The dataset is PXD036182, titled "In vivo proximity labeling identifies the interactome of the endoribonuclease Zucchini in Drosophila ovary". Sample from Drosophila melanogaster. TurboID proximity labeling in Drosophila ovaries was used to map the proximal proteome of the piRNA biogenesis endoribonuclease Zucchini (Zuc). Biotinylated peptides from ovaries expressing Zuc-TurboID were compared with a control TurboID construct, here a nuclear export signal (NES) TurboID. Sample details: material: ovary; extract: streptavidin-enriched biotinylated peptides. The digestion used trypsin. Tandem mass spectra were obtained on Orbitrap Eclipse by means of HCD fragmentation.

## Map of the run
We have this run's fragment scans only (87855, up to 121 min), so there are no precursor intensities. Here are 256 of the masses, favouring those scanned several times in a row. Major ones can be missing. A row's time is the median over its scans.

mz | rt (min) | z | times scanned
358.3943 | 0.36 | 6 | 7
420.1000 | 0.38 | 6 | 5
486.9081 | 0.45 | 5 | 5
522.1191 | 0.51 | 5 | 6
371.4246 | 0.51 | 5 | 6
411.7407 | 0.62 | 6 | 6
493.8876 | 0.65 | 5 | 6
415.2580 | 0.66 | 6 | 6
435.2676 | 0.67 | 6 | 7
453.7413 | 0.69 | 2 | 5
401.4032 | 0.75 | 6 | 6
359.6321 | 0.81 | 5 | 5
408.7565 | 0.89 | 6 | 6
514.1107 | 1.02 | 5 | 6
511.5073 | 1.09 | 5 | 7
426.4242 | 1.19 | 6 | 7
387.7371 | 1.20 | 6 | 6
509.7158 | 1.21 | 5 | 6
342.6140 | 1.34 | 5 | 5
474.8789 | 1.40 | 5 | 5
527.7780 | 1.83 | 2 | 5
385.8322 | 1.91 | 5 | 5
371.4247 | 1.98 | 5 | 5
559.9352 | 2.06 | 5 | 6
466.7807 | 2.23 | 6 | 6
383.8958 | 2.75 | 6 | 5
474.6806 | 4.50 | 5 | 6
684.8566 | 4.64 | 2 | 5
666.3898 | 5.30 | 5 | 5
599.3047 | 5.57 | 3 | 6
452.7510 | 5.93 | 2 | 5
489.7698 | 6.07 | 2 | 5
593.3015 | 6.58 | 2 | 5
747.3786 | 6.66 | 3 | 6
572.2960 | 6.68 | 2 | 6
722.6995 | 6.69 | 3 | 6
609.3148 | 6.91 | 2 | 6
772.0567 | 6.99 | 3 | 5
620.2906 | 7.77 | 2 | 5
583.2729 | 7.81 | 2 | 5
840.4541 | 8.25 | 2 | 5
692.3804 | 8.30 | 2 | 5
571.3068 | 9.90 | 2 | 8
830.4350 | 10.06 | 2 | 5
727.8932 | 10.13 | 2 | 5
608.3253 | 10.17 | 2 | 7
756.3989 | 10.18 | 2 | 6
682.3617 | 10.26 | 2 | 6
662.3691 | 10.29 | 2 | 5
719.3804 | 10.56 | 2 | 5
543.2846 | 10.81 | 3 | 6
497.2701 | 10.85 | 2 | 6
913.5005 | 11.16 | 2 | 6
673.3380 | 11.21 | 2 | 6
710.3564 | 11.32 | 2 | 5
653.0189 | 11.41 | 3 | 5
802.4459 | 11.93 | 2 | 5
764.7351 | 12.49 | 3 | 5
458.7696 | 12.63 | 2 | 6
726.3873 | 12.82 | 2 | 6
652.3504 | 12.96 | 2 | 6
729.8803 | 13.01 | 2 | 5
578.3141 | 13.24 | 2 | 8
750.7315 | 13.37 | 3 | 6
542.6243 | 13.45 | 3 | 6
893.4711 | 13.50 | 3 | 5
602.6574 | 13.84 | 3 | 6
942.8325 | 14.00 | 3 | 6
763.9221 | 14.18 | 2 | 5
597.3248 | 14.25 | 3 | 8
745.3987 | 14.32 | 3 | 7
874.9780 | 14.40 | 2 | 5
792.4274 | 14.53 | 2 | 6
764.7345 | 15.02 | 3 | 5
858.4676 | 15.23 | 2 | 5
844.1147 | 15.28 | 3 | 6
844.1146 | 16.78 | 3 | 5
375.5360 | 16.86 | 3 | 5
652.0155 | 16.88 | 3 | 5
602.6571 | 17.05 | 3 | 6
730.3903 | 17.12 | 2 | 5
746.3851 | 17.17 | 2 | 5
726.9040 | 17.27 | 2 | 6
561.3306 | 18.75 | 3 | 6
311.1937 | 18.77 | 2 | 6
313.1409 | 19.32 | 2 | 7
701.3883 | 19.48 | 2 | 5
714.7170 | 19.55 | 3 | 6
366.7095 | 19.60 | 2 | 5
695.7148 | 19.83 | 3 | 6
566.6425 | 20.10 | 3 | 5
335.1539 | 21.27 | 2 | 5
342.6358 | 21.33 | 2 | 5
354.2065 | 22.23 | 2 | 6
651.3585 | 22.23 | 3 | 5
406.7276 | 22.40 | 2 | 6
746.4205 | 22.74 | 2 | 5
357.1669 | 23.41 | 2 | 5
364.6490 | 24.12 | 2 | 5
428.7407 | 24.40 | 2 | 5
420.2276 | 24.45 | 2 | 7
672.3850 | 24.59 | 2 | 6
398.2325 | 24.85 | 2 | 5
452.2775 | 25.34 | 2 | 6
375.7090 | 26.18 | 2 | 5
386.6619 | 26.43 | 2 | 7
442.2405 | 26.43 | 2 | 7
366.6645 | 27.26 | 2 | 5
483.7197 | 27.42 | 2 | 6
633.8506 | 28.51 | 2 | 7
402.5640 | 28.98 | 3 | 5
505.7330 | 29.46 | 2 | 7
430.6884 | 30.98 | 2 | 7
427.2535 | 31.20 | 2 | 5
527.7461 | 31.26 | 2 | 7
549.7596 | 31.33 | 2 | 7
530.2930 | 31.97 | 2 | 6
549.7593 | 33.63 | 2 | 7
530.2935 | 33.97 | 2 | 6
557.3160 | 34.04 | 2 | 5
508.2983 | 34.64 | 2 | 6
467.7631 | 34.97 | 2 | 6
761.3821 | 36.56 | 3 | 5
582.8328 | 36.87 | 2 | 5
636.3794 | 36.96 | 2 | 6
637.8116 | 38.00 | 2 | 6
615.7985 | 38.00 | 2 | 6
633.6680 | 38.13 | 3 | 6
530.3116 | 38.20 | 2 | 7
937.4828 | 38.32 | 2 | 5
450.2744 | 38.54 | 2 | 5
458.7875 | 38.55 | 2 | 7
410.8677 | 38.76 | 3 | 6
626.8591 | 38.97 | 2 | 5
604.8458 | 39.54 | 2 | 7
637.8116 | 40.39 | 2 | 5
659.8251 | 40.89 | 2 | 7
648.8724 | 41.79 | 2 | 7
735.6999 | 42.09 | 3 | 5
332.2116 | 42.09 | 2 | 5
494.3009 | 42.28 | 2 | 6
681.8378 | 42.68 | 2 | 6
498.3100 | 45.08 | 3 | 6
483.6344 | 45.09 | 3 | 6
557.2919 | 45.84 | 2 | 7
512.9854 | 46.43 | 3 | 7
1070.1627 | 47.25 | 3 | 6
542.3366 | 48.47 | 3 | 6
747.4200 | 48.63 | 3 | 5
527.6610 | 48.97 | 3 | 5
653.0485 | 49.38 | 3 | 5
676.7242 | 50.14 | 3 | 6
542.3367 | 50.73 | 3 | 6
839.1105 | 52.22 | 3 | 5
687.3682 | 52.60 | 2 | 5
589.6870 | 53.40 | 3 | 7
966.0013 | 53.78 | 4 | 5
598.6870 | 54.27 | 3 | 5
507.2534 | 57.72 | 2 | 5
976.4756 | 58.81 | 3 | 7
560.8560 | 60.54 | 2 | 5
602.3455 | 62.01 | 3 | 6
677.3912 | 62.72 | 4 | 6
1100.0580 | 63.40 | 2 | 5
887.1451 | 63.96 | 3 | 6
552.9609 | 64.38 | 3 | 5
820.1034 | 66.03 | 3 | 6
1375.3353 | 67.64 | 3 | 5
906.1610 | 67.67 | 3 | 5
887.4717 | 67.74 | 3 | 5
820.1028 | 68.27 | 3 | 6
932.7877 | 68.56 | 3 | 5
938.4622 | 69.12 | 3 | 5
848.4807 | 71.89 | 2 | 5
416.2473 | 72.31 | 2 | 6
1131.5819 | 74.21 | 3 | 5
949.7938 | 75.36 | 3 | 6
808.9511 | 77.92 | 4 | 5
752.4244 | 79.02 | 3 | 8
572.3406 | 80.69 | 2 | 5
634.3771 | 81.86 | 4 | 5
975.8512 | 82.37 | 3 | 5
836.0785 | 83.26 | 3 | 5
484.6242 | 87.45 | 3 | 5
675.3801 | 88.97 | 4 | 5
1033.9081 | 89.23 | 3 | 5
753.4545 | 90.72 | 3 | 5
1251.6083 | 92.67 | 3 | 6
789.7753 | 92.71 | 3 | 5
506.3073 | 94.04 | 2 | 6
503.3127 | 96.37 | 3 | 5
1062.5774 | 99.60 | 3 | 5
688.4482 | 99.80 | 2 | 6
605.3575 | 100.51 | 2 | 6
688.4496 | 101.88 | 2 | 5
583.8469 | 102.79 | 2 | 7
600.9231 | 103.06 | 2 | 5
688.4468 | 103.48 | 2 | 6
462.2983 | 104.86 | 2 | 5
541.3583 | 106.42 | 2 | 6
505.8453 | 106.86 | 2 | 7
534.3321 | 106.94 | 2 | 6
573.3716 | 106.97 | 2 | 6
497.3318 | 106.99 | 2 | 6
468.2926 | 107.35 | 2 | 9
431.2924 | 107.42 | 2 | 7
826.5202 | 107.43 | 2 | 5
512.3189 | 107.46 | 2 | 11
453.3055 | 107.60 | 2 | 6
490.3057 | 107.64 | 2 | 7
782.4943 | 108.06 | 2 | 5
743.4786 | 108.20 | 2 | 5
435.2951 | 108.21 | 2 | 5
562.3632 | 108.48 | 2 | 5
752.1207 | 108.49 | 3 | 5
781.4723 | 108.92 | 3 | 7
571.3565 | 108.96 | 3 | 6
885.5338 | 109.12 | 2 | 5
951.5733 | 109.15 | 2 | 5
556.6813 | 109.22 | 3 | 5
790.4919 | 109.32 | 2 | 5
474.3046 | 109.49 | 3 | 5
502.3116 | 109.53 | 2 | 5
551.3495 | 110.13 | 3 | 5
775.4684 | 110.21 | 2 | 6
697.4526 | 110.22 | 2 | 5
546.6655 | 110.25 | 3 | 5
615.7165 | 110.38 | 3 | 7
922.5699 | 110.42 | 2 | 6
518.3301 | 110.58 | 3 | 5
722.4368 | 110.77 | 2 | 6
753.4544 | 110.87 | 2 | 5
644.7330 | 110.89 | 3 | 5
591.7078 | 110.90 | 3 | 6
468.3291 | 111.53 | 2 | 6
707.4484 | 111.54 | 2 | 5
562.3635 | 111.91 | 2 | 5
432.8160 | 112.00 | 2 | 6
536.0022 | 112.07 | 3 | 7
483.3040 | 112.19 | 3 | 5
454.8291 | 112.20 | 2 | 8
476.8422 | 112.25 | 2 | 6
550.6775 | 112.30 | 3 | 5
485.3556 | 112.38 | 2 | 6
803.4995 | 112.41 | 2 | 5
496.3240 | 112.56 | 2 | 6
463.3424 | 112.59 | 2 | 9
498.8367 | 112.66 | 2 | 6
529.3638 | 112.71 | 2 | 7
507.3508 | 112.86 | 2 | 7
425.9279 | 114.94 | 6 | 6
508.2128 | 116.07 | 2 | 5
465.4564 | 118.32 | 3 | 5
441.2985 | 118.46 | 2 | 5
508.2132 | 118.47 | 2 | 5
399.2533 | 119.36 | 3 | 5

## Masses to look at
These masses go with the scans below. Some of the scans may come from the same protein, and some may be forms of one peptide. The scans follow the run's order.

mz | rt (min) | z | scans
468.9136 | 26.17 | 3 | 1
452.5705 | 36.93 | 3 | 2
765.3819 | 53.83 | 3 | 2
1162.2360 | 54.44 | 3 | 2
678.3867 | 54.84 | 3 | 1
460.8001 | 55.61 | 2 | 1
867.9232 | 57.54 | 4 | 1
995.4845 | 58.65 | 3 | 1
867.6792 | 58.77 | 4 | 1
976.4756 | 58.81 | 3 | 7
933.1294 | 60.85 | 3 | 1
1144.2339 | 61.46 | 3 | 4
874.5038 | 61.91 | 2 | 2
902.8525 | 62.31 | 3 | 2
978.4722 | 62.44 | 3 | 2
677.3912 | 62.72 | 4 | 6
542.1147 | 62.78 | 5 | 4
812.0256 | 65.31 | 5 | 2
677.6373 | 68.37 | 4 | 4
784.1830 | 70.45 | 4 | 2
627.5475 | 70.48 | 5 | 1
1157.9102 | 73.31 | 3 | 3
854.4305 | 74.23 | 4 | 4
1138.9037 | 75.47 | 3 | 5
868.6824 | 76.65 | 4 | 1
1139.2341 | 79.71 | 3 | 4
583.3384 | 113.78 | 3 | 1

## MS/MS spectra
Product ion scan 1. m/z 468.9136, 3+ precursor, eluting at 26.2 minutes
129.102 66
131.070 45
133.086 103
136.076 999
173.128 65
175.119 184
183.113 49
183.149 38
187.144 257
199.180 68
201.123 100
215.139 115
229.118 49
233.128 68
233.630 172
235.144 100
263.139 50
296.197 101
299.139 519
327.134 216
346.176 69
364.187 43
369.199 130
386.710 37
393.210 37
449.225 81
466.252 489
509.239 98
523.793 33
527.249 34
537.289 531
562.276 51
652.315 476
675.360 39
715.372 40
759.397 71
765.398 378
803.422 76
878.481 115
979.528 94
Hits:
#1 YYVTIIDAPGHR (confident)
From: Elongation factor 1-alpha 1 (eEF1alpha1, P08736) (or a close relative)
Assignments:
136.076  imm. Y
537.289  y5
299.139  a2
466.252  y4
652.315  y6
765.398  y7
187.144  int(TI-CO)
327.134  b2
175.119  y1
233.630  y4^2+
369.199  y3
215.139  int(TI)
878.481  y8
235.144  int(YV-CO)
201.123  int(VT)
509.239  b4-H2O
979.528  y9
449.225  y4-NH3
346.176  int(YVT-H2O)
173.128  int(VT-CO)
263.139  int(YV)
229.118  int(ID)
183.113  int(VT-H2O)
364.187  int(YVT)
527.249  b4

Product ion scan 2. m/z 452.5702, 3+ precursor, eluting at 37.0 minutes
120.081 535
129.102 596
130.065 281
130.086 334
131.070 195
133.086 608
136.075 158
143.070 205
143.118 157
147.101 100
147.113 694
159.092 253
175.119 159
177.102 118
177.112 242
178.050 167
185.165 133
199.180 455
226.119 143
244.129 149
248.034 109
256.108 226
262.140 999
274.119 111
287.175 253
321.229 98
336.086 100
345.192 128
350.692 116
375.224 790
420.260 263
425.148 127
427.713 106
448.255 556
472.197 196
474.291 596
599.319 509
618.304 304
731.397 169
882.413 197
Hits:
#1 GSFK[+42.0106]YAWVLDK (leaning)
#2 [+42.0106]-GSFKYAWVLDK (doubtful)
Same sequence; the site is what is uncertain.
From: Elongation factor 1-alpha 1 (eEF1alpha1, P08736) (or a close relative)
Assignments for the leading candidate:
262.140  y2
375.224  y3
147.113  y1
129.102  y1-H2O
474.291  y4
120.081  imm. F
130.086  y1-NH3
159.092  imm. W
882.413  b7
136.075  imm. Y
143.118  imm. K(ac)
244.129  y2-H2O
274.119  b3-H2O

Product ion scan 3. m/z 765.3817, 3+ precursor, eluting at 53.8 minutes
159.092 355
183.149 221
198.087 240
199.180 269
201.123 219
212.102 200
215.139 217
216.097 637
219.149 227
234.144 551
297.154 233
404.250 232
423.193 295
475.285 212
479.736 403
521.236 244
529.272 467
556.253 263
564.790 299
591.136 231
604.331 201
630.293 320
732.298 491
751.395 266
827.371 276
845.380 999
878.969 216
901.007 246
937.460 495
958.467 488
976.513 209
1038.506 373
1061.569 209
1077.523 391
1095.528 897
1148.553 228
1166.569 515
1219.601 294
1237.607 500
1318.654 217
Hits:
#1 SQADC[+57.0215]AVLIVAAGTGEFEAGISK (confident)
From: Elongation factor 1-alpha 1 (eEF1alpha1, P08736) (or a close relative)
Assignments:
845.380  b8
1095.528  y11
216.097  b2
234.144  y2
1166.569  y12
1237.607  y13
937.460  y9
732.298  b7
958.467  b9
1077.523  y11-H2O
1038.506  y10
1219.601  y13-H2O
827.371  b8-H2O
751.395  y7
198.087  b2-H2O
404.250  y4
1148.553  y12-H2O
201.123  int(IS)
1318.654  y14-H2O
475.285  y5
604.331  y6

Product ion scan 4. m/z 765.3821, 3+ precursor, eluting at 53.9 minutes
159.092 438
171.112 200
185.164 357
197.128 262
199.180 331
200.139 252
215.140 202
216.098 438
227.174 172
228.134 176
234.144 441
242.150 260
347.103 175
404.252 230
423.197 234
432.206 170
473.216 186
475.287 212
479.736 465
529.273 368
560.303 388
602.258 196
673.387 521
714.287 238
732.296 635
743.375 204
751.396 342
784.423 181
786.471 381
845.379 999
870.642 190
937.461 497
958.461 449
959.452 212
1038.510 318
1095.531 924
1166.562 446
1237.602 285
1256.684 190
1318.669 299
The same precursor as scan 3 and at about the same time. Shared peaks include scan 3's y4, y5, y7, y9, y10, y11, y12 and y13.
Hits:
#1 SQADC[+57.0215]AVLIVAAGTGEFEAGISK (confident)
From: Elongation factor 1-alpha 1 (eEF1alpha1, P08736) (or a close relative)
Assignments:
845.379  b8
1095.531  y11
732.296  b7
937.461  y9
958.461  b9
1166.562  y12
234.144  y2
216.098  b2
751.396  y7
199.180  int(LI-CO)
1038.510  y10
1318.669  y14-H2O
1237.602  y13
242.150  int(VAA)
714.287  b7-H2O
404.252  y4
475.287  y5
171.112  int(AV)
347.103  int(ADC[+57.0215])
227.174  int(LI)
432.206  y8-NH3^2+

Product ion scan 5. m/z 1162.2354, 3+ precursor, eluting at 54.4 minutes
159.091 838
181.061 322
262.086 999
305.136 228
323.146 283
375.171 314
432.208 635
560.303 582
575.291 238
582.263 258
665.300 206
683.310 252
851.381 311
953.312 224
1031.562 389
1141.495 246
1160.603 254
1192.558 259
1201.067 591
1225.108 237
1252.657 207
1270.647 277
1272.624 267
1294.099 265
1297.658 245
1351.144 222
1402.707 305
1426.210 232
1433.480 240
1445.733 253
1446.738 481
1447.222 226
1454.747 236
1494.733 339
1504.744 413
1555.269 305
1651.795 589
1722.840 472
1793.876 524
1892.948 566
Hits:
#1 NM[+15.9949]ITGTSQADC[+57.0215]AVLIVAAGTGEFEAGISKNGQTR picked at isotope +1 (fairly confident)
From: Elongation factor 1-alpha 1 (eEF1alpha1, P08736) (or a close relative)
Assignments:
262.086  b2
1651.795  y16
1892.948  y19
1793.876  y18
1722.840  y17
1504.744  y30^2+
1031.562  y10
375.171  b3
1555.269  y31^2+
1160.603  y11
575.291  y5

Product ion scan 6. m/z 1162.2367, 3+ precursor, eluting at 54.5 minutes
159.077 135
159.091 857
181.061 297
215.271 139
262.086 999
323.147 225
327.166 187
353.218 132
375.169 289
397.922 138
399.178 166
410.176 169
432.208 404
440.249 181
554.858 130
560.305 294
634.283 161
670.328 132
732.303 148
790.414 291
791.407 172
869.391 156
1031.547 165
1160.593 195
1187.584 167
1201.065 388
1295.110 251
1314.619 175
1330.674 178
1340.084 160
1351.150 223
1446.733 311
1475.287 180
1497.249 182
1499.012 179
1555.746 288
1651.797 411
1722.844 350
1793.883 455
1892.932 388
Hits:
#1 NM[+15.9949]ITGTSQADC[+57.0215]AVLIVAAGTGEFEAGISKNGQTR picked at isotope +1 (fairly confident)
From: Elongation factor 1-alpha 1 (eEF1alpha1, P08736) (or a close relative)
Assignments:
262.086  b2
1793.883  y18
1651.797  y16
1892.932  y19
1722.844  y17
790.414  y7
375.169  b3
1160.593  y11
1031.547  y10
634.283  b6

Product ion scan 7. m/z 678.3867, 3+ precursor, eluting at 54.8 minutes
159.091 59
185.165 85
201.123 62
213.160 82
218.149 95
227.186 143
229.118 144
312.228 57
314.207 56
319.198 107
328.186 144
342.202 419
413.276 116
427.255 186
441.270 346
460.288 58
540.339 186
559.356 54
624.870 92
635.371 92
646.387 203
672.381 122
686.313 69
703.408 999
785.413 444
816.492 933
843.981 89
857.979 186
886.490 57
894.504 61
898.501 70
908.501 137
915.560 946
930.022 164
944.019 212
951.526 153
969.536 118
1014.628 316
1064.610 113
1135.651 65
Hits:
#1 ERGITIDIALWK[+42.0470]FETAK (doubtful)
From: Elongation factor 1-alpha 1 (eEF1alpha1, P08736), if the peptide is right
Assignments:
785.413  b7
342.202  int(IDI)
944.019  b16^2+
857.979  b14^2+
951.526  y7
908.501  b15^2+
672.381  precursor-H2O^3+
969.536  b9
1064.610  y8
319.198  y3
218.149  y2
624.870  y10^2+
635.371  y16^3+
898.501  b8
1135.651  y9
201.123  y2-NH3
159.091  imm. W

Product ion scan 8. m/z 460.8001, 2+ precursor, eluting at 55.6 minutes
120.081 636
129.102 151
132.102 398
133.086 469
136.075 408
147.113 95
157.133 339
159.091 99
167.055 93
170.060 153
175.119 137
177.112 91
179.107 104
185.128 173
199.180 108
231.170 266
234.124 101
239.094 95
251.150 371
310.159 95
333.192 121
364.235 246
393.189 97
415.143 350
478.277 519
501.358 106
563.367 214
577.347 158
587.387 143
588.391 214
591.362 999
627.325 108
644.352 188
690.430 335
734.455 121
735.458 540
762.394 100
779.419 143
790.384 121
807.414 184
Hits:
#1 IHINIVVI (confident)
From: Elongation factor 1-alpha 1 (eEF1alpha1, P08736) (or a close relative)
Assignments:
591.362  b5
478.277  b4
132.102  y1
251.150  b2
690.430  b6
231.170  y2
364.235  b3
563.367  a5

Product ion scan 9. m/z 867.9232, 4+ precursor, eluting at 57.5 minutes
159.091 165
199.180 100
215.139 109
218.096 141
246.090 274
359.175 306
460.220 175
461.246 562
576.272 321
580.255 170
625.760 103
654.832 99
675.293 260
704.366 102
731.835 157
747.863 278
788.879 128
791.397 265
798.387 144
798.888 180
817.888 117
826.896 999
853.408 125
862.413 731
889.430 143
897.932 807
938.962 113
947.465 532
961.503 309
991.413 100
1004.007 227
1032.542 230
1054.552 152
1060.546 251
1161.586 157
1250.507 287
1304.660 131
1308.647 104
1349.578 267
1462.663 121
Hits:
#1 NMITGTSQADC[+57.0215]AVLIVAAGTGEFEAGISKN[+0.9840]GQTR (confident)
From: Elongation factor 1-alpha 1 (eEF1alpha1, P08736) (or a close relative)
Assignments:
826.896  y16^2+
897.932  y18^2+
862.413  y17^2+
461.246  y4
947.465  y19^2+
576.272  y5
961.503  y9
359.175  b3
1250.507  b12
747.863  y14^2+
246.090  b2
1349.578  b13
791.397  y7
1060.546  y21^2+
1032.542  y10
1004.007  y20^2+
798.888  y15^2+ M+1
460.220  b4
1161.586  y11
798.387  y15^2+
218.096  a2
853.408  y17-H2O^2+
1462.663  b14
817.888  y16-H2O^2+
938.962  y19-NH3^2+
215.139  int(IT)
1308.647  y12
704.366  y6
654.832  y12^2+

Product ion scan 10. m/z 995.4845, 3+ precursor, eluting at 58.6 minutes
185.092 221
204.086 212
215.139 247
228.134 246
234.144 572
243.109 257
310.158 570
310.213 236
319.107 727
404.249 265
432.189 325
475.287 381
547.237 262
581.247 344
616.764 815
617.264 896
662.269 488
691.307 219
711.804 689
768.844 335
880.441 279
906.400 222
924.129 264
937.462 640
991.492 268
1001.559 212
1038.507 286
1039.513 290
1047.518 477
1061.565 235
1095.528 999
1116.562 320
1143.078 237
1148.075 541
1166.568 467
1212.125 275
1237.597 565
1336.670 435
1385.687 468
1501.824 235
Relative to scan 4, the neutral mass is about 690.31 Da heavier. Recurring here: scan 4's y2, y4, y5, y9, y10, y11, y12 and y13. Shifted by that mass: that scan's b2 to 906.400 (b8 here).
Hits:
#1 [+57.0215]-NM[+15.9949]ITGTSQADC[+57.0215]AVLIVAAGTGEFEAGISK (fairly confident)
From: Elongation factor 1-alpha 1 (eEF1alpha1, P08736) (or a close relative)
Assignments:
1095.528  y11
319.107  b2
937.462  y9
234.144  y2
1237.597  y13
1166.568  y12
1336.670  y14
475.287  y5
432.189  b3
1039.513  y10 M+1
1038.507  y10
880.441  y8
404.249  y4
906.400  b8
691.307  b6

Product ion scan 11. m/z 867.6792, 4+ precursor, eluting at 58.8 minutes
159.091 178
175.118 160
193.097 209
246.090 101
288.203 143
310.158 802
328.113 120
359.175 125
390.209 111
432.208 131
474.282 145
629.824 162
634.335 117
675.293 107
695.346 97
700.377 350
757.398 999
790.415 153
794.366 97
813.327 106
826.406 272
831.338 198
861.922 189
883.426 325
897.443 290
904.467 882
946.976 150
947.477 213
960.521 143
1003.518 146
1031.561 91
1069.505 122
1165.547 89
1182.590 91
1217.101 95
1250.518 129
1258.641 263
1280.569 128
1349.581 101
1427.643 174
Compared with scan 9, the neutral mass is about 0.98 Da lighter. The peaks in common include scan 9's b2, b3, b12 and b13. Shifted by that mass, divided by the ion's charge: scan 9's y7 to 790.415, y9 to 960.521, y10 to 1031.561, y16^2+ to 826.406, y17^2+ to 861.922.
Hits:
#1 NMITGTSQADC[+57.0215]AVLIVAAGTGEFEAGISKNGQTR (fairly confident)
From: Elongation factor 1-alpha 1 (eEF1alpha1, P08736) (or a close relative)
Assignments:
897.443  y18^2+
826.406  y16^2+
947.477  y19^2+ M+1
861.922  y17^2+
175.118  y1
790.415  y7
946.976  y19^2+
1003.518  y20^2+
960.521  y9
1250.518  b12
359.175  b3
246.090  b2
1349.581  b13
1031.561  y10

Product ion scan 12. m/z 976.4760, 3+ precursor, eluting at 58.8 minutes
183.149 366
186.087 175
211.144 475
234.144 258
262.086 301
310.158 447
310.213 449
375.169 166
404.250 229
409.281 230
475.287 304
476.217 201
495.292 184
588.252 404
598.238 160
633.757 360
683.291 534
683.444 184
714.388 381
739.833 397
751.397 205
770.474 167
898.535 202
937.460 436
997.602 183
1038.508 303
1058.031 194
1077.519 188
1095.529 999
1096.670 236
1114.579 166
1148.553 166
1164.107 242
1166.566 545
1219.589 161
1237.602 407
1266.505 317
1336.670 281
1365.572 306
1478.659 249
Against scan 10, this peptide measures about 57.03 Da lighter. Recurring here: scan 10's y4, y5, y9, y10, y11, y12, y13 and y14. Shifted by that mass: that scan's b2 to 262.086, b3 to 375.169.
Hits:
#1 NM[+15.9949]ITGTSQADC[+57.0215]AVLIVAAGTGEFEAGISK (confident)
From: Elongation factor 1-alpha 1 (eEF1alpha1, P08736) (or a close relative)
Assignments:
1095.529  y11
1166.566  y12
937.460  y9
1237.602  y13
1266.505  b12
1365.572  b13
475.287  y5
1038.508  y10
262.086  b2
1336.670  y14
234.144  y2
1478.659  b14
404.250  y4
751.397  y7
476.217  b4
1077.519  y11-H2O
375.169  b3
1148.553  y12-H2O
1219.589  y13-H2O

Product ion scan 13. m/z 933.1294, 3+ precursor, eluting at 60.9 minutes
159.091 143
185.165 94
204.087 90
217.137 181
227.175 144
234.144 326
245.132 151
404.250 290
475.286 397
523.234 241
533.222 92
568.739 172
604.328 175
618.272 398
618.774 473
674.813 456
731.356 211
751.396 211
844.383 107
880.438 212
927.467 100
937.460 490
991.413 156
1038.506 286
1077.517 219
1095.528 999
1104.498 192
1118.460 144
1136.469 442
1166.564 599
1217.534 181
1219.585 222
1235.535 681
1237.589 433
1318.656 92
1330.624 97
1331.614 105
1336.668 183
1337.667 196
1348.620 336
Against scan 4, this peptide measures about 503.24 Da heavier. Shared peaks include that scan's y2, y4, y5, y7, y9, y10, y11 and y12. Moved by the same mass: that scan's b7 to 1235.535 (b12 here), b8 to 1348.620 (b13 here).
Hits:
#1 MITGTSQADC[+57.0215]AVLIVAAGTGEFEAGISK (confident)
From: Elongation factor 1-alpha 1 (eEF1alpha1, P08736) (or a close relative)
Assignments:
1095.528  y11
1235.535  b12
1166.564  y12
937.460  y9
1136.469  b11
475.286  y5
1348.620  b13
234.144  y2
404.250  y4
1038.506  y10
1219.585  y13-H2O
1077.517  y11-H2O
880.438  y8
751.396  y7
1337.667  y14 M+1
1336.668  y14
1217.534  b12-H2O
217.137  a2
604.328  y6
245.132  b2
1118.460  b11-H2O
227.175  int(LI)
1318.656  y14-H2O

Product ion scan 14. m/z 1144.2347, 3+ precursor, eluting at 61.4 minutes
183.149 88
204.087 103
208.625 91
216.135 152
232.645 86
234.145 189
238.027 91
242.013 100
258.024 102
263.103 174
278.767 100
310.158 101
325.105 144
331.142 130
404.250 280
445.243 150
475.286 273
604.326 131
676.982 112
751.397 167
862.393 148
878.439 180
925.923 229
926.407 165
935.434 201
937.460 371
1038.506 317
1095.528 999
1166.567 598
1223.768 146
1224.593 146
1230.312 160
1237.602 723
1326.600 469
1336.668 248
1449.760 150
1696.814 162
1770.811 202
Compared with scan 10, the neutral mass is about 446.25 Da heavier. The peaks in common include that scan's y4, y5, y9, y10, y11, y12, y13 and y14. Shifted by that mass: scan 10's b3 to 878.439 (b7 here).
Hits:
#1 DFIKNM[+15.9949]ITGTSQADC[+57.0215]AVLIVAAGTGEFEAGISK (fairly confident)
From: Elongation factor 1-alpha 1 (eEF1alpha1, P08736) (or a close relative)
Assignments:
1095.528  y11
1237.602  y13
1166.567  y12
937.460  y9
1038.506  y10
404.250  y4
475.286  y5
1336.668  y14
925.923  b17-H2O^2+
234.145  y2
878.439  b7
263.103  b2
751.397  y7
926.407  b17-NH3^2+
216.135  y2-H2O
1449.760  y15
1224.593  b11
604.326  y6
331.142  int(C[+57.0215]AV)

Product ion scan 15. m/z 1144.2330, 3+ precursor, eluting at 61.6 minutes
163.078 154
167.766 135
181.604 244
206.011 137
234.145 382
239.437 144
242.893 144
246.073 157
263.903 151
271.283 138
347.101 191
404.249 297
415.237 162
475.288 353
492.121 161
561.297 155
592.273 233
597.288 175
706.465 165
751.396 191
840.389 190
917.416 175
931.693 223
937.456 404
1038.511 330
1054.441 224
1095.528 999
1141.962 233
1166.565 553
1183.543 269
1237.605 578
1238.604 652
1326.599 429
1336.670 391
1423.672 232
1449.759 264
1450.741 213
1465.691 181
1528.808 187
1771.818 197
Same precursor as scan 14 and at about the same time. The peaks in common include that scan's y7, y9, y10, y11, y12, y13, y14 and y15.
Hits:
#1 DFIKNM[+15.9949]ITGTSQADC[+57.0215]AVLIVAAGTGEFEAGISK (fairly confident)
From: Elongation factor 1-alpha 1 (eEF1alpha1, P08736) (or a close relative)
Assignments:
1095.528  y11
1238.604  b24-H2O^2+
1237.605  y13
1166.565  y12
937.456  y9
1336.670  y14
234.145  y2
475.288  y5
1038.511  y10
404.249  y4
1449.759  y15
1423.672  b13
347.101  int(ADC[+57.0215])
751.396  y7

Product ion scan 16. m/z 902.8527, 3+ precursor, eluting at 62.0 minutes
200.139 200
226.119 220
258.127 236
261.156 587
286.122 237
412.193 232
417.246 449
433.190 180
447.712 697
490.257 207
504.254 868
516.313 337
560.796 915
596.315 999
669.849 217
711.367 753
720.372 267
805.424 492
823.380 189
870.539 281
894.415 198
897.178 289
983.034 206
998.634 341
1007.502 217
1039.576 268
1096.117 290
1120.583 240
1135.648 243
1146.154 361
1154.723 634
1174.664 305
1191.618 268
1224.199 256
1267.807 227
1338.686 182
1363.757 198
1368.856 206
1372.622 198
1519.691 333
Hits:
#1 NGQTREHALLAFTLGVKQLIVGVNK (confident)
From: Elongation factor 1-alpha 1 (eEF1alpha1, P08736) (or a close relative)
Assignments:
596.315  b11^2+
560.796  b10^2+
504.254  b9^2+
711.367  b13-H2O^2+
447.712  b8^2+
1154.723  y11
261.156  y2
805.424  b15^2+
417.246  y4
998.634  y9
516.313  y5
1096.117  b20^2+
897.178  precursor-NH3^3+
870.539  y8
1039.576  b19^2+
1191.618  b11
720.372  b13^2+
1120.583  b10
412.193  b7^2+
1267.807  y12
1007.502  b9
669.849  b12^2+
1368.856  y13
983.034  b18^2+
894.415  b8
823.380  b7
1338.686  b12

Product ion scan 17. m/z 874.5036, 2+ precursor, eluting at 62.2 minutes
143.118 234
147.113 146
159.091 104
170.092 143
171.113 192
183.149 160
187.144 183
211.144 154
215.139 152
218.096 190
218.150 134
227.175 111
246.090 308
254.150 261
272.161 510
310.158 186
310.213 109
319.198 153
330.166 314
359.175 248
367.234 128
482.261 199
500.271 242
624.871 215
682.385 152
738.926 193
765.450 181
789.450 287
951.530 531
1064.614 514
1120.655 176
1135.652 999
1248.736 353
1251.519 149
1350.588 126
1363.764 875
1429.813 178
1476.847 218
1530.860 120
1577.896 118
Hits:
#1 GITIDIALWK[+42.0470]FETAK (fairly confident)
From: Elongation factor 1-alpha 1 (eEF1alpha1, P08736)
Assignments:
1135.652  y9
1363.764  y11
951.530  y7
1064.614  y8
272.161  b3
1248.736  y10
330.166  int(TID)
789.450  y13^2+
254.150  b3-H2O
500.271  b5
143.118  a2
1476.847  y12
624.871  y10^2+
482.261  b5-H2O
738.926  y12^2+
171.113  b2
187.144  int(IT-CO)
765.450  y6
1429.813  b12
319.198  y3
682.385  y11^2+
215.139  int(IT)
147.113  y1
218.150  y2
367.234  b4-H2O
1530.860  b13
1577.896  y13
159.091  imm. W

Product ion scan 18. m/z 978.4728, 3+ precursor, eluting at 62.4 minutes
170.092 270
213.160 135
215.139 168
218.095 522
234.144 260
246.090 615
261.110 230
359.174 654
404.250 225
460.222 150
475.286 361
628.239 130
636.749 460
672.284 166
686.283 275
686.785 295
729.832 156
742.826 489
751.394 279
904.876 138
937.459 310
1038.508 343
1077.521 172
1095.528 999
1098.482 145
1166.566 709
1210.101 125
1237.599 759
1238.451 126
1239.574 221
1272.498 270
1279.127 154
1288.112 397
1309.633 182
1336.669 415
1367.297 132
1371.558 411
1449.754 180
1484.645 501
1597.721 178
Compared with scan 12, the neutral mass is about 5.99 Da heavier. The peaks in common include scan 12's y5, y7, y9, y10, y11, y12, y13 and y14. Moved by the same mass: scan 12's b12 to 1272.498, b13 to 1371.558, b14 to 1484.645.
Hits:
#1 NMITGTSQADC[+57.0215]AVLIVAAGTGEFEAGISK with a sodium ion in place of a proton (+21.982 Da); the site is not settled (fairly confident)
From: Elongation factor 1-alpha 1 (eEF1alpha1, P08736) (or a close relative)
Assignments:
1095.528  y11
1237.599  y13
1166.566  y12
359.174  b3
246.090  b2
218.095  a2
1484.645  b14
1336.669  y14
1371.558  b13
1288.112  y26^2+
475.286  y5
1038.508  y10
937.459  y9
751.394  y7
1272.498  b12
234.144  y2
404.250  y4
1449.754  y15
1597.721  b15
1077.521  y11-H2O
215.139  int(IT)
460.222  b4
213.160  int(VL)

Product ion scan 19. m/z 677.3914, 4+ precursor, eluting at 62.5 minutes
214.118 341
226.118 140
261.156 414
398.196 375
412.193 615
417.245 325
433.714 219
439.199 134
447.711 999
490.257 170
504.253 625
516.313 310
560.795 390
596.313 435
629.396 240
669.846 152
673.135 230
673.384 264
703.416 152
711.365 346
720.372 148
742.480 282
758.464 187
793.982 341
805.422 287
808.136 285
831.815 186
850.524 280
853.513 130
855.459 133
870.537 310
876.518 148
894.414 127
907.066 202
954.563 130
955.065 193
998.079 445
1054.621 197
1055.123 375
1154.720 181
The same neutral mass as scan 16, in a different charge state. Recurring here: scan 16's b12^2+, b13^2+, b15^2+, y2, y4, y5, y8 and y11.
Hits:
#1 NGQTREHALLAFTLGVKQLIVGVNK (confident)
From: Elongation factor 1-alpha 1 (eEF1alpha1, P08736) (or a close relative)
Assignments:
447.711  b8^2+
504.253  b9^2+
412.193  b7^2+
596.313  b11^2+
261.156  y2
560.795  b10^2+
711.365  b13-H2O^2+
214.118  int(VN)
793.982  y15^2+
417.245  y4
870.537  y8
516.313  y5
805.422  b15^2+
742.480  y7
850.524  y16^2+
673.384  precursor-NH3^4+ M+1
629.396  y6
673.135  precursor-NH3^4+
907.066  y17^2+
758.464  y14^2+
1154.720  y11
669.846  b12^2+
720.372  b13^2+
439.199  b8-NH3^2+
853.513  y8-NH3
894.414  b8

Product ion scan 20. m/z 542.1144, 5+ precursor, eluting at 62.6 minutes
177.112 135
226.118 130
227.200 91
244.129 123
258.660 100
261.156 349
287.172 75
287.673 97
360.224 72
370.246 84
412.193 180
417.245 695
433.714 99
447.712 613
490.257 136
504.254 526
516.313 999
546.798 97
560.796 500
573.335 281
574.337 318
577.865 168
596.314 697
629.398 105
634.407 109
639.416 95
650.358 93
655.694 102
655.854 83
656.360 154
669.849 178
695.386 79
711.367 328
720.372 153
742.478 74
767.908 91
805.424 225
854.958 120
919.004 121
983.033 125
Same neutral mass as scan 16, at another charge. Shared peaks include that scan's b11^2+, b12^2+, b13^2+, b15^2+, b18^2+, y2, y4 and y5.
Hits:
#1 NGQTREHALLAFTLGVKQLIVGVNK (confident)
From: Elongation factor 1-alpha 1 (eEF1alpha1, P08736) (or a close relative)
Assignments:
516.313  y5
596.314  b11^2+
417.245  y4
447.712  b8^2+
504.254  b9^2+
560.796  b10^2+
261.156  y2
711.367  b13-H2O^2+
805.424  b15^2+
412.193  b7^2+
669.849  b12^2+
577.865  y11^2+
720.372  b13^2+
983.033  b18^2+
244.129  y2-NH3
919.004  b17^2+
854.958  b16^2+
634.407  y12^2+
629.398  y6
655.694  b18^3+
258.660  y5^2+
767.908  b14-H2O^2+
370.246  int(KQL)
742.478  y7
360.224  y3

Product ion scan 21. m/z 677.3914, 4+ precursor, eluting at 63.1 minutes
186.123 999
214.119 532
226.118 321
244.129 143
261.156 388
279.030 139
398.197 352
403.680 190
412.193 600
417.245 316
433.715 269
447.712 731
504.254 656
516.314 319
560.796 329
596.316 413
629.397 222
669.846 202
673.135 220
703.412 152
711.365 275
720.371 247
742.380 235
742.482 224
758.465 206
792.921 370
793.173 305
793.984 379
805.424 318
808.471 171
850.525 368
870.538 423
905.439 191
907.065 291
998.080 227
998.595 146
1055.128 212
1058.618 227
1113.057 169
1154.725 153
The same precursor as scan 19. Shared peaks include that scan's y6, y7, y8, y11, y14^2+, y15^2+, y16^2+ and y17^2+.
Hits:
#1 NGQTREHALLAFTLGVKQLIVGVNK (confident)
From: Elongation factor 1-alpha 1 (eEF1alpha1, P08736) (or a close relative)
Assignments:
186.123  int(VN-CO)
447.712  b8^2+
504.254  b9^2+
412.193  b7^2+
214.119  int(VN)
870.538  y8
596.316  b11^2+
261.156  y2
793.984  y15^2+
850.525  y16^2+
560.796  b10^2+
516.314  y5
805.424  b15^2+
417.245  y4
907.065  y17^2+
711.365  b13-H2O^2+
720.371  b13^2+
742.482  y7
629.397  y6
673.135  precursor-NH3^4+
758.465  y14^2+
669.846  b12^2+
403.680  b7-NH3^2+
1154.725  y11
244.129  y2-NH3

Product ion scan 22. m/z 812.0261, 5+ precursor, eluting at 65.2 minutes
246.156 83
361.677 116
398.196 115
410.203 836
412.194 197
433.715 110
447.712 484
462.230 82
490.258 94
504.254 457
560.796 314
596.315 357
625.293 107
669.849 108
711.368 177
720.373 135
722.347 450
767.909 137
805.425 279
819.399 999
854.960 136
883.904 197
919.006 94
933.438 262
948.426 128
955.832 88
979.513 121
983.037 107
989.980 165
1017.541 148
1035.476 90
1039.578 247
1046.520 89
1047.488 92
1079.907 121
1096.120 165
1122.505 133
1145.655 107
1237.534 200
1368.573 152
Relative to scan 19, the neutral mass is about 1349.56 Da heavier. Shared peaks include that scan's b7^2+, b8^2+, b9^2+, b10^2+, b11^2+, b12^2+, b13^2+ and b15^2+.
Hits:
#1 NGQTREHALLAFTLGVKQLIVGVNKMDSSEPPYSEAR (confident)
From: Elongation factor 1-alpha 1 (eEF1alpha1, P08736)
Assignments:
819.399  y7
410.203  y7^2+
447.712  b8^2+
504.254  b9^2+
722.347  y6
596.315  b11^2+
560.796  b10^2+
805.425  b15^2+
933.438  y17^2+
1039.578  b19^2+
1237.534  y11
883.904  y16^2+
412.194  b7^2+
711.368  b13-H2O^2+
1096.120  b20^2+
989.980  y18^2+
1368.573  y12
767.909  b14-H2O^2+
854.960  b16^2+
720.373  b13^2+
1122.505  y10
1079.907  b30^3+
979.513  y27^3+
361.677  y6^2+
669.849  b12^2+
1145.655  b21^2+
625.293  y5
983.037  b18^2+
919.006  b17^2+
1035.476  y9
1046.520  y19^2+
955.832  y26^3+
246.156  y2
462.230  y4

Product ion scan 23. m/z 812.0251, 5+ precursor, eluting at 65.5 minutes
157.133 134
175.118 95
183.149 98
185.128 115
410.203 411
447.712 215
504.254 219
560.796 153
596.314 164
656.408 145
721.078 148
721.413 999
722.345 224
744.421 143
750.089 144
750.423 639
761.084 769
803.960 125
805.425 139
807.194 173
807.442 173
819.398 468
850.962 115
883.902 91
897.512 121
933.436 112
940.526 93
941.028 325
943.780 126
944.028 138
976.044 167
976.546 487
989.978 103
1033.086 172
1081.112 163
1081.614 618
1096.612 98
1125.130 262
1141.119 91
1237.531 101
The same precursor as scan 22 and at about the same time. The peaks in common include scan 22's b15^2+, y6, y7, y7^2+, y11, y16^2+, y17^2+ and y18^2+.
Hits:
#1 NGQTREHALLAFTLGVKQLIVGVNKMDSSEPPYSEAR (fairly confident)
From: Elongation factor 1-alpha 1 (eEF1alpha1, P08736)
Assignments:
819.398  y7
410.203  y7^2+
722.345  y6
504.254  b9^2+
447.712  b8^2+
596.314  b11^2+
560.796  b10^2+
805.425  b15^2+
933.436  y17^2+
989.978  y18^2+
1237.531  y11
175.118  y1
940.526  b26^3+
883.902  y16^2+

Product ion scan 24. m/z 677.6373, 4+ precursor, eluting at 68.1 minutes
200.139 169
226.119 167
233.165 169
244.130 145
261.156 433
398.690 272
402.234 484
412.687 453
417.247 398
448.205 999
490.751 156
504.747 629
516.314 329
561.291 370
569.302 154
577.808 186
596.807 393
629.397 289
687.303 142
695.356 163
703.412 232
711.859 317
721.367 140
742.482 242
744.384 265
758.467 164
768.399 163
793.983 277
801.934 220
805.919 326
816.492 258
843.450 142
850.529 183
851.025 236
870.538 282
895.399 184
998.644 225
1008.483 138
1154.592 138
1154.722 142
Relative to scan 19, the neutral mass is about 0.98 Da heavier. Recurring here: that scan's y5, y6, y7, y8, y11, y14^2+, y15^2+ and y16^2+. Moved by the same mass, divided by the ion's charge: that scan's b7^2+ to 412.687, b8 to 895.399, b8^2+ to 448.205, b9^2+ to 504.747, b10^2+ to 561.291.
Hits:
#1 N[+0.9840]GQTREHALLAFTLGVKQLIVGVNK (leaning)
#2 NGQ[+0.9840]TREHALLAFTLGVKQLIVGVNK (doubtful)
Same sequence; the site is what is uncertain.
From: Elongation factor 1-alpha 1 (eEF1alpha1, P08736) (or a close relative)
Assignments for the leading candidate:
448.205  b8^2+
504.747  b9^2+
412.687  b7^2+
261.156  y2
417.247  y4
596.807  b11^2+
561.291  b10^2+
516.314  y5
805.919  b15^2+
711.859  b13-H2O^2+
629.397  y6
870.538  y8
793.983  y15^2+
742.482  y7
851.025  y16^2+ M+1
998.644  y9
895.399  b8
850.529  y16^2+
758.467  y14^2+
768.399  b14-H2O^2+
244.130  y2-NH3
1154.722  y11
687.303  b6
1008.483  b9

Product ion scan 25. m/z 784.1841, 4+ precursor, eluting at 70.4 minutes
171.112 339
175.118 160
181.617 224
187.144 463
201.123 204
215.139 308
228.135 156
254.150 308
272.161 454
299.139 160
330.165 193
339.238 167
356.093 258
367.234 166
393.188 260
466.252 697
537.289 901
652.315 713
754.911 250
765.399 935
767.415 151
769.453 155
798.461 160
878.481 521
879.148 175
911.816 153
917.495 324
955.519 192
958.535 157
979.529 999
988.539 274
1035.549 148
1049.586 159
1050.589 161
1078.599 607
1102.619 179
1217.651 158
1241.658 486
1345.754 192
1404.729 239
Hits:
#1 GITIDIALWK[+42.0470]FETAKYYVTIIDAPGHR (tentative)
#2 GITIDIALWKFETAK[+42.0470]YYVTIIDAPGHR (tentative)
Same sequence; the site is what is uncertain.
From: Elongation factor 1-alpha 1 (eEF1alpha1, P08736), if the peptide is right
Assignments for the leading candidate:
979.529  y9
765.399  y7
537.289  y5
652.315  y6
466.252  y4
1078.599  y10
878.481  y8
1241.658  y11
187.144  int(IT-CO)
272.161  b3
171.112  b2
254.150  b3-H2O
215.139  int(IT)
988.539  y25^3+
1404.729  y12
201.123  int(VT)
330.165  int(TID)
367.234  b4-H2O
175.118  y1

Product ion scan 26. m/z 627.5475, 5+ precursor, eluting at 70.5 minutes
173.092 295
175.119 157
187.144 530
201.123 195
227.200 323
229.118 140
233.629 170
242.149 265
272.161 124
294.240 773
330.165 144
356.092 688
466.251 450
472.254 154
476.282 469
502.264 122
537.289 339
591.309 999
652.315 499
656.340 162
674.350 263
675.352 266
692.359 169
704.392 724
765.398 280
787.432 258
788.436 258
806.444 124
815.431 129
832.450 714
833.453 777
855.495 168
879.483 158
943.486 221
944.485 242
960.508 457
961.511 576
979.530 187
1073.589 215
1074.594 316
Hits:
#1 GITIDIALWK[+42.0470]FETAKYYVTIIDAPGHR (doubtful)
#2 GITIDIALWKFETAK[+42.0470]YYVTIIDAPGHR (doubtful)
Same sequence; the site is what is uncertain.
From: Elongation factor 1-alpha 1 (eEF1alpha1, P08736), if the peptide is right
Assignments for the leading candidate:
961.511  y9-H2O
652.315  y6
466.251  y4
537.289  y5
765.398  y7
979.530  y9
233.629  y4^2+
175.119  y1
330.165  int(TID)
272.161  b3

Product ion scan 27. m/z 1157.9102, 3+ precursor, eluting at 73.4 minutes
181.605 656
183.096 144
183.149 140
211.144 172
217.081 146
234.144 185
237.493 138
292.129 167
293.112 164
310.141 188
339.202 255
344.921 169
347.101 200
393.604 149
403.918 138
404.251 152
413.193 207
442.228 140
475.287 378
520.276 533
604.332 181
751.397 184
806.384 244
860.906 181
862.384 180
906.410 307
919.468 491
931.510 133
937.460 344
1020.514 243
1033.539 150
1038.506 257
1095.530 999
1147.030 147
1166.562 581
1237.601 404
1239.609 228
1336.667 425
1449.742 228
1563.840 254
Hits:
#1 [+57.0215]-DFIKNMITGTSQADC[+57.0215]AVLIVAAGTGEFEAGISK (doubtful)
#2 DFIK[+57.0215]NMITGTSQADC[+57.0215]AVLIVAAGTGEFEAGISK (doubtful)
Same sequence; the site is what is uncertain.
From: Elongation factor 1-alpha 1 (eEF1alpha1, P08736) (or a close relative), if the peptide is right
Assignments for the leading candidate:
1095.530  y11
1166.562  y12
919.468  b7
1336.667  y14
1237.601  y13
475.287  y5
937.460  y9
1038.506  y10
806.384  b6
1020.514  b8
1449.742  y15
347.101  int(ADC[+57.0215])
234.144  y2
751.397  y7
604.332  y6
292.129  a2
404.251  y4

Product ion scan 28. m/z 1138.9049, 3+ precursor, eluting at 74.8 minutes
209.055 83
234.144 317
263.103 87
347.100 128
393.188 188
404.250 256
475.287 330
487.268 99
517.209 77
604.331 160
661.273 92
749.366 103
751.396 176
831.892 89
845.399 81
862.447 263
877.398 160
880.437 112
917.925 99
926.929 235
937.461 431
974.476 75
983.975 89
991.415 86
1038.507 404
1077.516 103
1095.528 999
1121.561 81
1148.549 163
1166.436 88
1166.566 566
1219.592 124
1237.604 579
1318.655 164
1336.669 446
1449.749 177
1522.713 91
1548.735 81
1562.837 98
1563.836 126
Against scan 15, this peptide measures about 15.98 Da lighter. Recurring here: that scan's y5, y7, y9, y10, y11, y12, y13 and y15.
Hits:
#1 DFIKNMITGTSQADC[+57.0215]AVLIVAAGTGEFEAGISK (confident)
From: Elongation factor 1-alpha 1 (eEF1alpha1, P08736) (or a close relative)
Assignments:
1095.528  y11
1237.604  y13
1166.566  y12
937.461  y9
1038.507  y10
475.287  y5
234.144  y2
862.447  b7
404.250  y4
926.929  b17^2+
1449.749  y15
751.396  y7
1318.655  b12-H2O
1148.549  y12-H2O
604.331  y6
877.398  b16^2+
347.100  int(ADC[+57.0215])
1563.836  y16 M+1
1219.592  y13-H2O
880.437  y8
749.366  b6
1077.516  y11-H2O
487.268  int(IKNM)
917.925  b17-H2O^2+
1562.837  y16
1522.713  b14
263.103  b2
1121.561  b10
974.476  b18-H2O^2+

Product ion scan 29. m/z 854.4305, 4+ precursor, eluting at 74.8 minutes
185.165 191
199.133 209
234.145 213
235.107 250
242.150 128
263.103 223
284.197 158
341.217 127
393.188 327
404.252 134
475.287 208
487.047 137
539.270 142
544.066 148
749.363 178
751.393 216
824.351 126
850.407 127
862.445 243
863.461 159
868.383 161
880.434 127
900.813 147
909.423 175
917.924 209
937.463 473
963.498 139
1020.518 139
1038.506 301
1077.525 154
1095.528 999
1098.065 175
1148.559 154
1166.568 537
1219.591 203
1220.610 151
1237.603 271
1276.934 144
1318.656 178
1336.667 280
The same neutral mass as scan 28, in a different charge state and at about the same time. Recurring here: that scan's y5, y7, y8, y9, y10, y11, y12 and y13.
Hits:
#1 DFIKNMITGTSQADC[+57.0215]AVLIVAAGTGEFEAGISK (confident)
From: Elongation factor 1-alpha 1 (eEF1alpha1, P08736) (or a close relative)
Assignments:
1095.528  y11
1166.568  y12
937.463  y9
1038.506  y10
1336.667  b12
1237.603  y13
235.107  a2
862.445  b7
263.103  b2
751.393  y7
234.145  y2
917.924  b17-H2O^2+
475.287  y5
1219.591  y13-H2O
1318.656  b12-H2O
749.363  b6
868.383  b16-H2O^2+
284.197  int(AVL)
1148.559  y12-H2O
1077.525  y11-H2O
539.270  y11-H2O^2+
1020.518  b9
963.498  b8
404.252  y4
242.150  int(VAA)
880.434  y8

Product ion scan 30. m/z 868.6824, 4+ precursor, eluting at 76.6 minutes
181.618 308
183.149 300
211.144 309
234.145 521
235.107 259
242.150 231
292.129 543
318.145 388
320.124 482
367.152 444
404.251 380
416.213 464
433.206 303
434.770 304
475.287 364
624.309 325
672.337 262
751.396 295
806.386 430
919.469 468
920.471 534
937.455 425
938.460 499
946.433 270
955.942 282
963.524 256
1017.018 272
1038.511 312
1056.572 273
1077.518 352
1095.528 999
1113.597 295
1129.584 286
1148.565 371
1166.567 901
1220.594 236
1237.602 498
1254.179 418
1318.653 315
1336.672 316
Hits:
#1 [+57.0215]-DFIKNMITGTSQADC[+57.0215]AVLIVAAGTGEFEAGISK (tentative)
From: Elongation factor 1-alpha 1 (eEF1alpha1, P08736) (or a close relative), if the peptide is right
Assignments:
1095.528  y11
1166.567  y12
292.129  a2
920.471  b7 M+1
234.145  y2
938.460  y9 M+1
1237.602  y13
320.124  b2
919.469  b7
806.386  b6
937.455  y9
404.251  y4
1148.565  y12-H2O
475.287  y5
624.309  b11-H2O^2+
1336.672  y14
1318.653  y14-H2O
1038.511  y10
433.206  b3
751.396  y7
946.433  b17-H2O^2+
242.150  int(VAA)

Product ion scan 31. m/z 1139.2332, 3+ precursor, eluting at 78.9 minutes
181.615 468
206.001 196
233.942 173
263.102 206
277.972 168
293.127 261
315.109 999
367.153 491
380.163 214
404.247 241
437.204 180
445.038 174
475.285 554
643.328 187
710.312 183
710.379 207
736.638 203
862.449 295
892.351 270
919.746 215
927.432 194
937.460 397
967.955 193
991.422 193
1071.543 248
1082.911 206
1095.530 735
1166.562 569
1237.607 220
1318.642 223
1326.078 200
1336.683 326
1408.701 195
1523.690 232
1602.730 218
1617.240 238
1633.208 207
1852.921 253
Relative to scan 29, this peptide measures about 0.98 Da heavier. Recurring here: scan 29's b2, b7, y4, y5, y9, y11, y12 and y13.
Hits:
#1 DFIKNMITGTSQ[+0.9840]ADC[+57.0215]AVLIVAAGTGEFEAGISK (leaning)
#2 DFIKNMITGTSQADC[+57.0215]AVLIVAAGTGEFEAGISK picked at isotope +1 (doubtful)
Deamidation and a 13C precursor both add about 1 Da.
From: Elongation factor 1-alpha 1 (eEF1alpha1, P08736) (or a close relative), if the peptide is right
Assignments for the leading candidate:
1095.530  y11
1166.562  y12
475.285  y5
937.460  y9
1336.683  y14
862.449  b7
404.247  y4
1523.690  b14
1318.642  y14-H2O
1237.607  y13
263.102  b2
1408.701  b13
927.432  b17^2+

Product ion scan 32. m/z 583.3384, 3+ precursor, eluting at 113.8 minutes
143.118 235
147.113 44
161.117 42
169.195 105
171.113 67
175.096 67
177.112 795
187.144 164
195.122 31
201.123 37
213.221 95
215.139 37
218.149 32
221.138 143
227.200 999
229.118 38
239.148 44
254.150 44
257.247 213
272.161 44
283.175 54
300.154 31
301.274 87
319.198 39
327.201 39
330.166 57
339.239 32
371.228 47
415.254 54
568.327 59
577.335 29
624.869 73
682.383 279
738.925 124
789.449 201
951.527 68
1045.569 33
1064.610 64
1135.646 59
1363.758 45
The same neutral mass as scan 17, at another charge, but 52 min later. The peaks in common include scan 17's y7, y8, y9, y10^2+, y11, y11^2+, y12^2+ and y13^2+.
Hits:
#1 GITIDIALWK[+42.0470]FETAK (fairly confident)
From: Elongation factor 1-alpha 1 (eEF1alpha1, P08736)
Assignments:
682.383  y11^2+
143.118  a2
789.449  y13^2+
738.925  y12^2+
624.869  y10^2+
951.527  y7
171.113  b2
1064.610  y8
1135.646  y9
568.327  y9^2+
330.166  int(TID)
1363.758  y11
147.113  y1
272.161  b3
254.150  b3-H2O
319.198  y3
201.123  y2-NH3
218.149  y2
300.154  int(DIA)
577.335  precursor-H2O^3+

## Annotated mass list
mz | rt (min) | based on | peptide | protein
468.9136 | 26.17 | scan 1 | YYVTIIDAPGHR | eEF1alpha1 (or a close relative)
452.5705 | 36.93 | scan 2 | GSFK[+42.0106]YAWVLDK (site uncertain) | eEF1alpha1 (or a close relative)
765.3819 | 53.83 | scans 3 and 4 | SQADC[+57.0215]AVLIVAAGTGEFEAGISK | eEF1alpha1 (or a close relative)
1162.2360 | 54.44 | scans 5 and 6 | NM[+15.9949]ITGTSQADC[+57.0215]AVLIVAAGTGEFEAGISKNGQTR picked at isotope +1 | eEF1alpha1 (or a close relative)
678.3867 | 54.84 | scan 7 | ERGITIDIALWK[+42.0470]FETAK (only a guess) | eEF1alpha1, if the peptide is right
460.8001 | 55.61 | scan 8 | IHINIVVI | eEF1alpha1 (or a close relative)
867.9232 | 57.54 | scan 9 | NMITGTSQADC[+57.0215]AVLIVAAGTGEFEAGISKN[+0.9840]GQTR | eEF1alpha1 (or a close relative)
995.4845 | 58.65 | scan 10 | [+57.0215]-NM[+15.9949]ITGTSQADC[+57.0215]AVLIVAAGTGEFEAGISK | eEF1alpha1 (or a close relative)
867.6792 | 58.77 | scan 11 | NMITGTSQADC[+57.0215]AVLIVAAGTGEFEAGISKNGQTR | eEF1alpha1 (or a close relative)
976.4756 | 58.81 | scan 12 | NM[+15.9949]ITGTSQADC[+57.0215]AVLIVAAGTGEFEAGISK | eEF1alpha1 (or a close relative)
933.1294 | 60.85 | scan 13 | MITGTSQADC[+57.0215]AVLIVAAGTGEFEAGISK | eEF1alpha1 (or a close relative)
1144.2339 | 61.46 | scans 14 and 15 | DFIKNM[+15.9949]ITGTSQADC[+57.0215]AVLIVAAGTGEFEAGISK | eEF1alpha1 (or a close relative)
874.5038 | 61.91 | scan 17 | GITIDIALWK[+42.0470]FETAK | eEF1alpha1
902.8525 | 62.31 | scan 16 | NGQTREHALLAFTLGVKQLIVGVNK | eEF1alpha1 (or a close relative)
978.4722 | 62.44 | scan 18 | NMITGTSQADC[+57.0215]AVLIVAAGTGEFEAGISK and a sodium ion in place of a proton (+21.982 Da), position not fixed by the fragments | eEF1alpha1 (or a close relative)
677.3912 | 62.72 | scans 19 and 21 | NGQTREHALLAFTLGVKQLIVGVNK | eEF1alpha1 (or a close relative)
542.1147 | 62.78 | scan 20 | NGQTREHALLAFTLGVKQLIVGVNK | eEF1alpha1 (or a close relative)
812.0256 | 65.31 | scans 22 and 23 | NGQTREHALLAFTLGVKQLIVGVNKMDSSEPPYSEAR | eEF1alpha1
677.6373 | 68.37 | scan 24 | N[+0.9840]GQTREHALLAFTLGVKQLIVGVNK (site uncertain) | eEF1alpha1 (or a close relative)
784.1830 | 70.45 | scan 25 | GITIDIALWK[+42.0470]FETAKYYVTIIDAPGHR (only a guess) | eEF1alpha1, if the peptide is right
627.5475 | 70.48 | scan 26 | GITIDIALWK[+42.0470]FETAKYYVTIIDAPGHR (only a guess) | eEF1alpha1, if the peptide is right
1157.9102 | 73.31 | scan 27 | [+57.0215]-DFIKNMITGTSQADC[+57.0215]AVLIVAAGTGEFEAGISK (only a guess) | eEF1alpha1 (or a close relative), if the peptide is right
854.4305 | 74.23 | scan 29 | DFIKNMITGTSQADC[+57.0215]AVLIVAAGTGEFEAGISK | eEF1alpha1 (or a close relative)
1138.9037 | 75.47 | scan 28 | DFIKNMITGTSQADC[+57.0215]AVLIVAAGTGEFEAGISK | eEF1alpha1 (or a close relative)
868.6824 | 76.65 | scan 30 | [+57.0215]-DFIKNMITGTSQADC[+57.0215]AVLIVAAGTGEFEAGISK (only a guess) | eEF1alpha1 (or a close relative), if the peptide is right
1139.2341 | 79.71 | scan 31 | DFIKNMITGTSQ[+0.9840]ADC[+57.0215]AVLIVAAGTGEFEAGISK (uncertain) | eEF1alpha1 (or a close relative), if the peptide is right
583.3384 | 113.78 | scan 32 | GITIDIALWK[+42.0470]FETAK | eEF1alpha1

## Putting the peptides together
- Scans 1, 2, 3, 4, 5, 6, 8, 9, 10, 11, 12, 13, 14, 15, 16, 17, 18, 19, 20, 21, 22, 23, 24, 28, 29 and 32: 11 peptides of Elongation factor 1-alpha 1 (eEF1alpha1, P08736). These scans cover residues 6-13, 52-62 and 70-166 of its 463 residues. 9 of the peptides could also come from a close relative. Scans 7, 25, 26, 27, 30 and 31 may belong here too.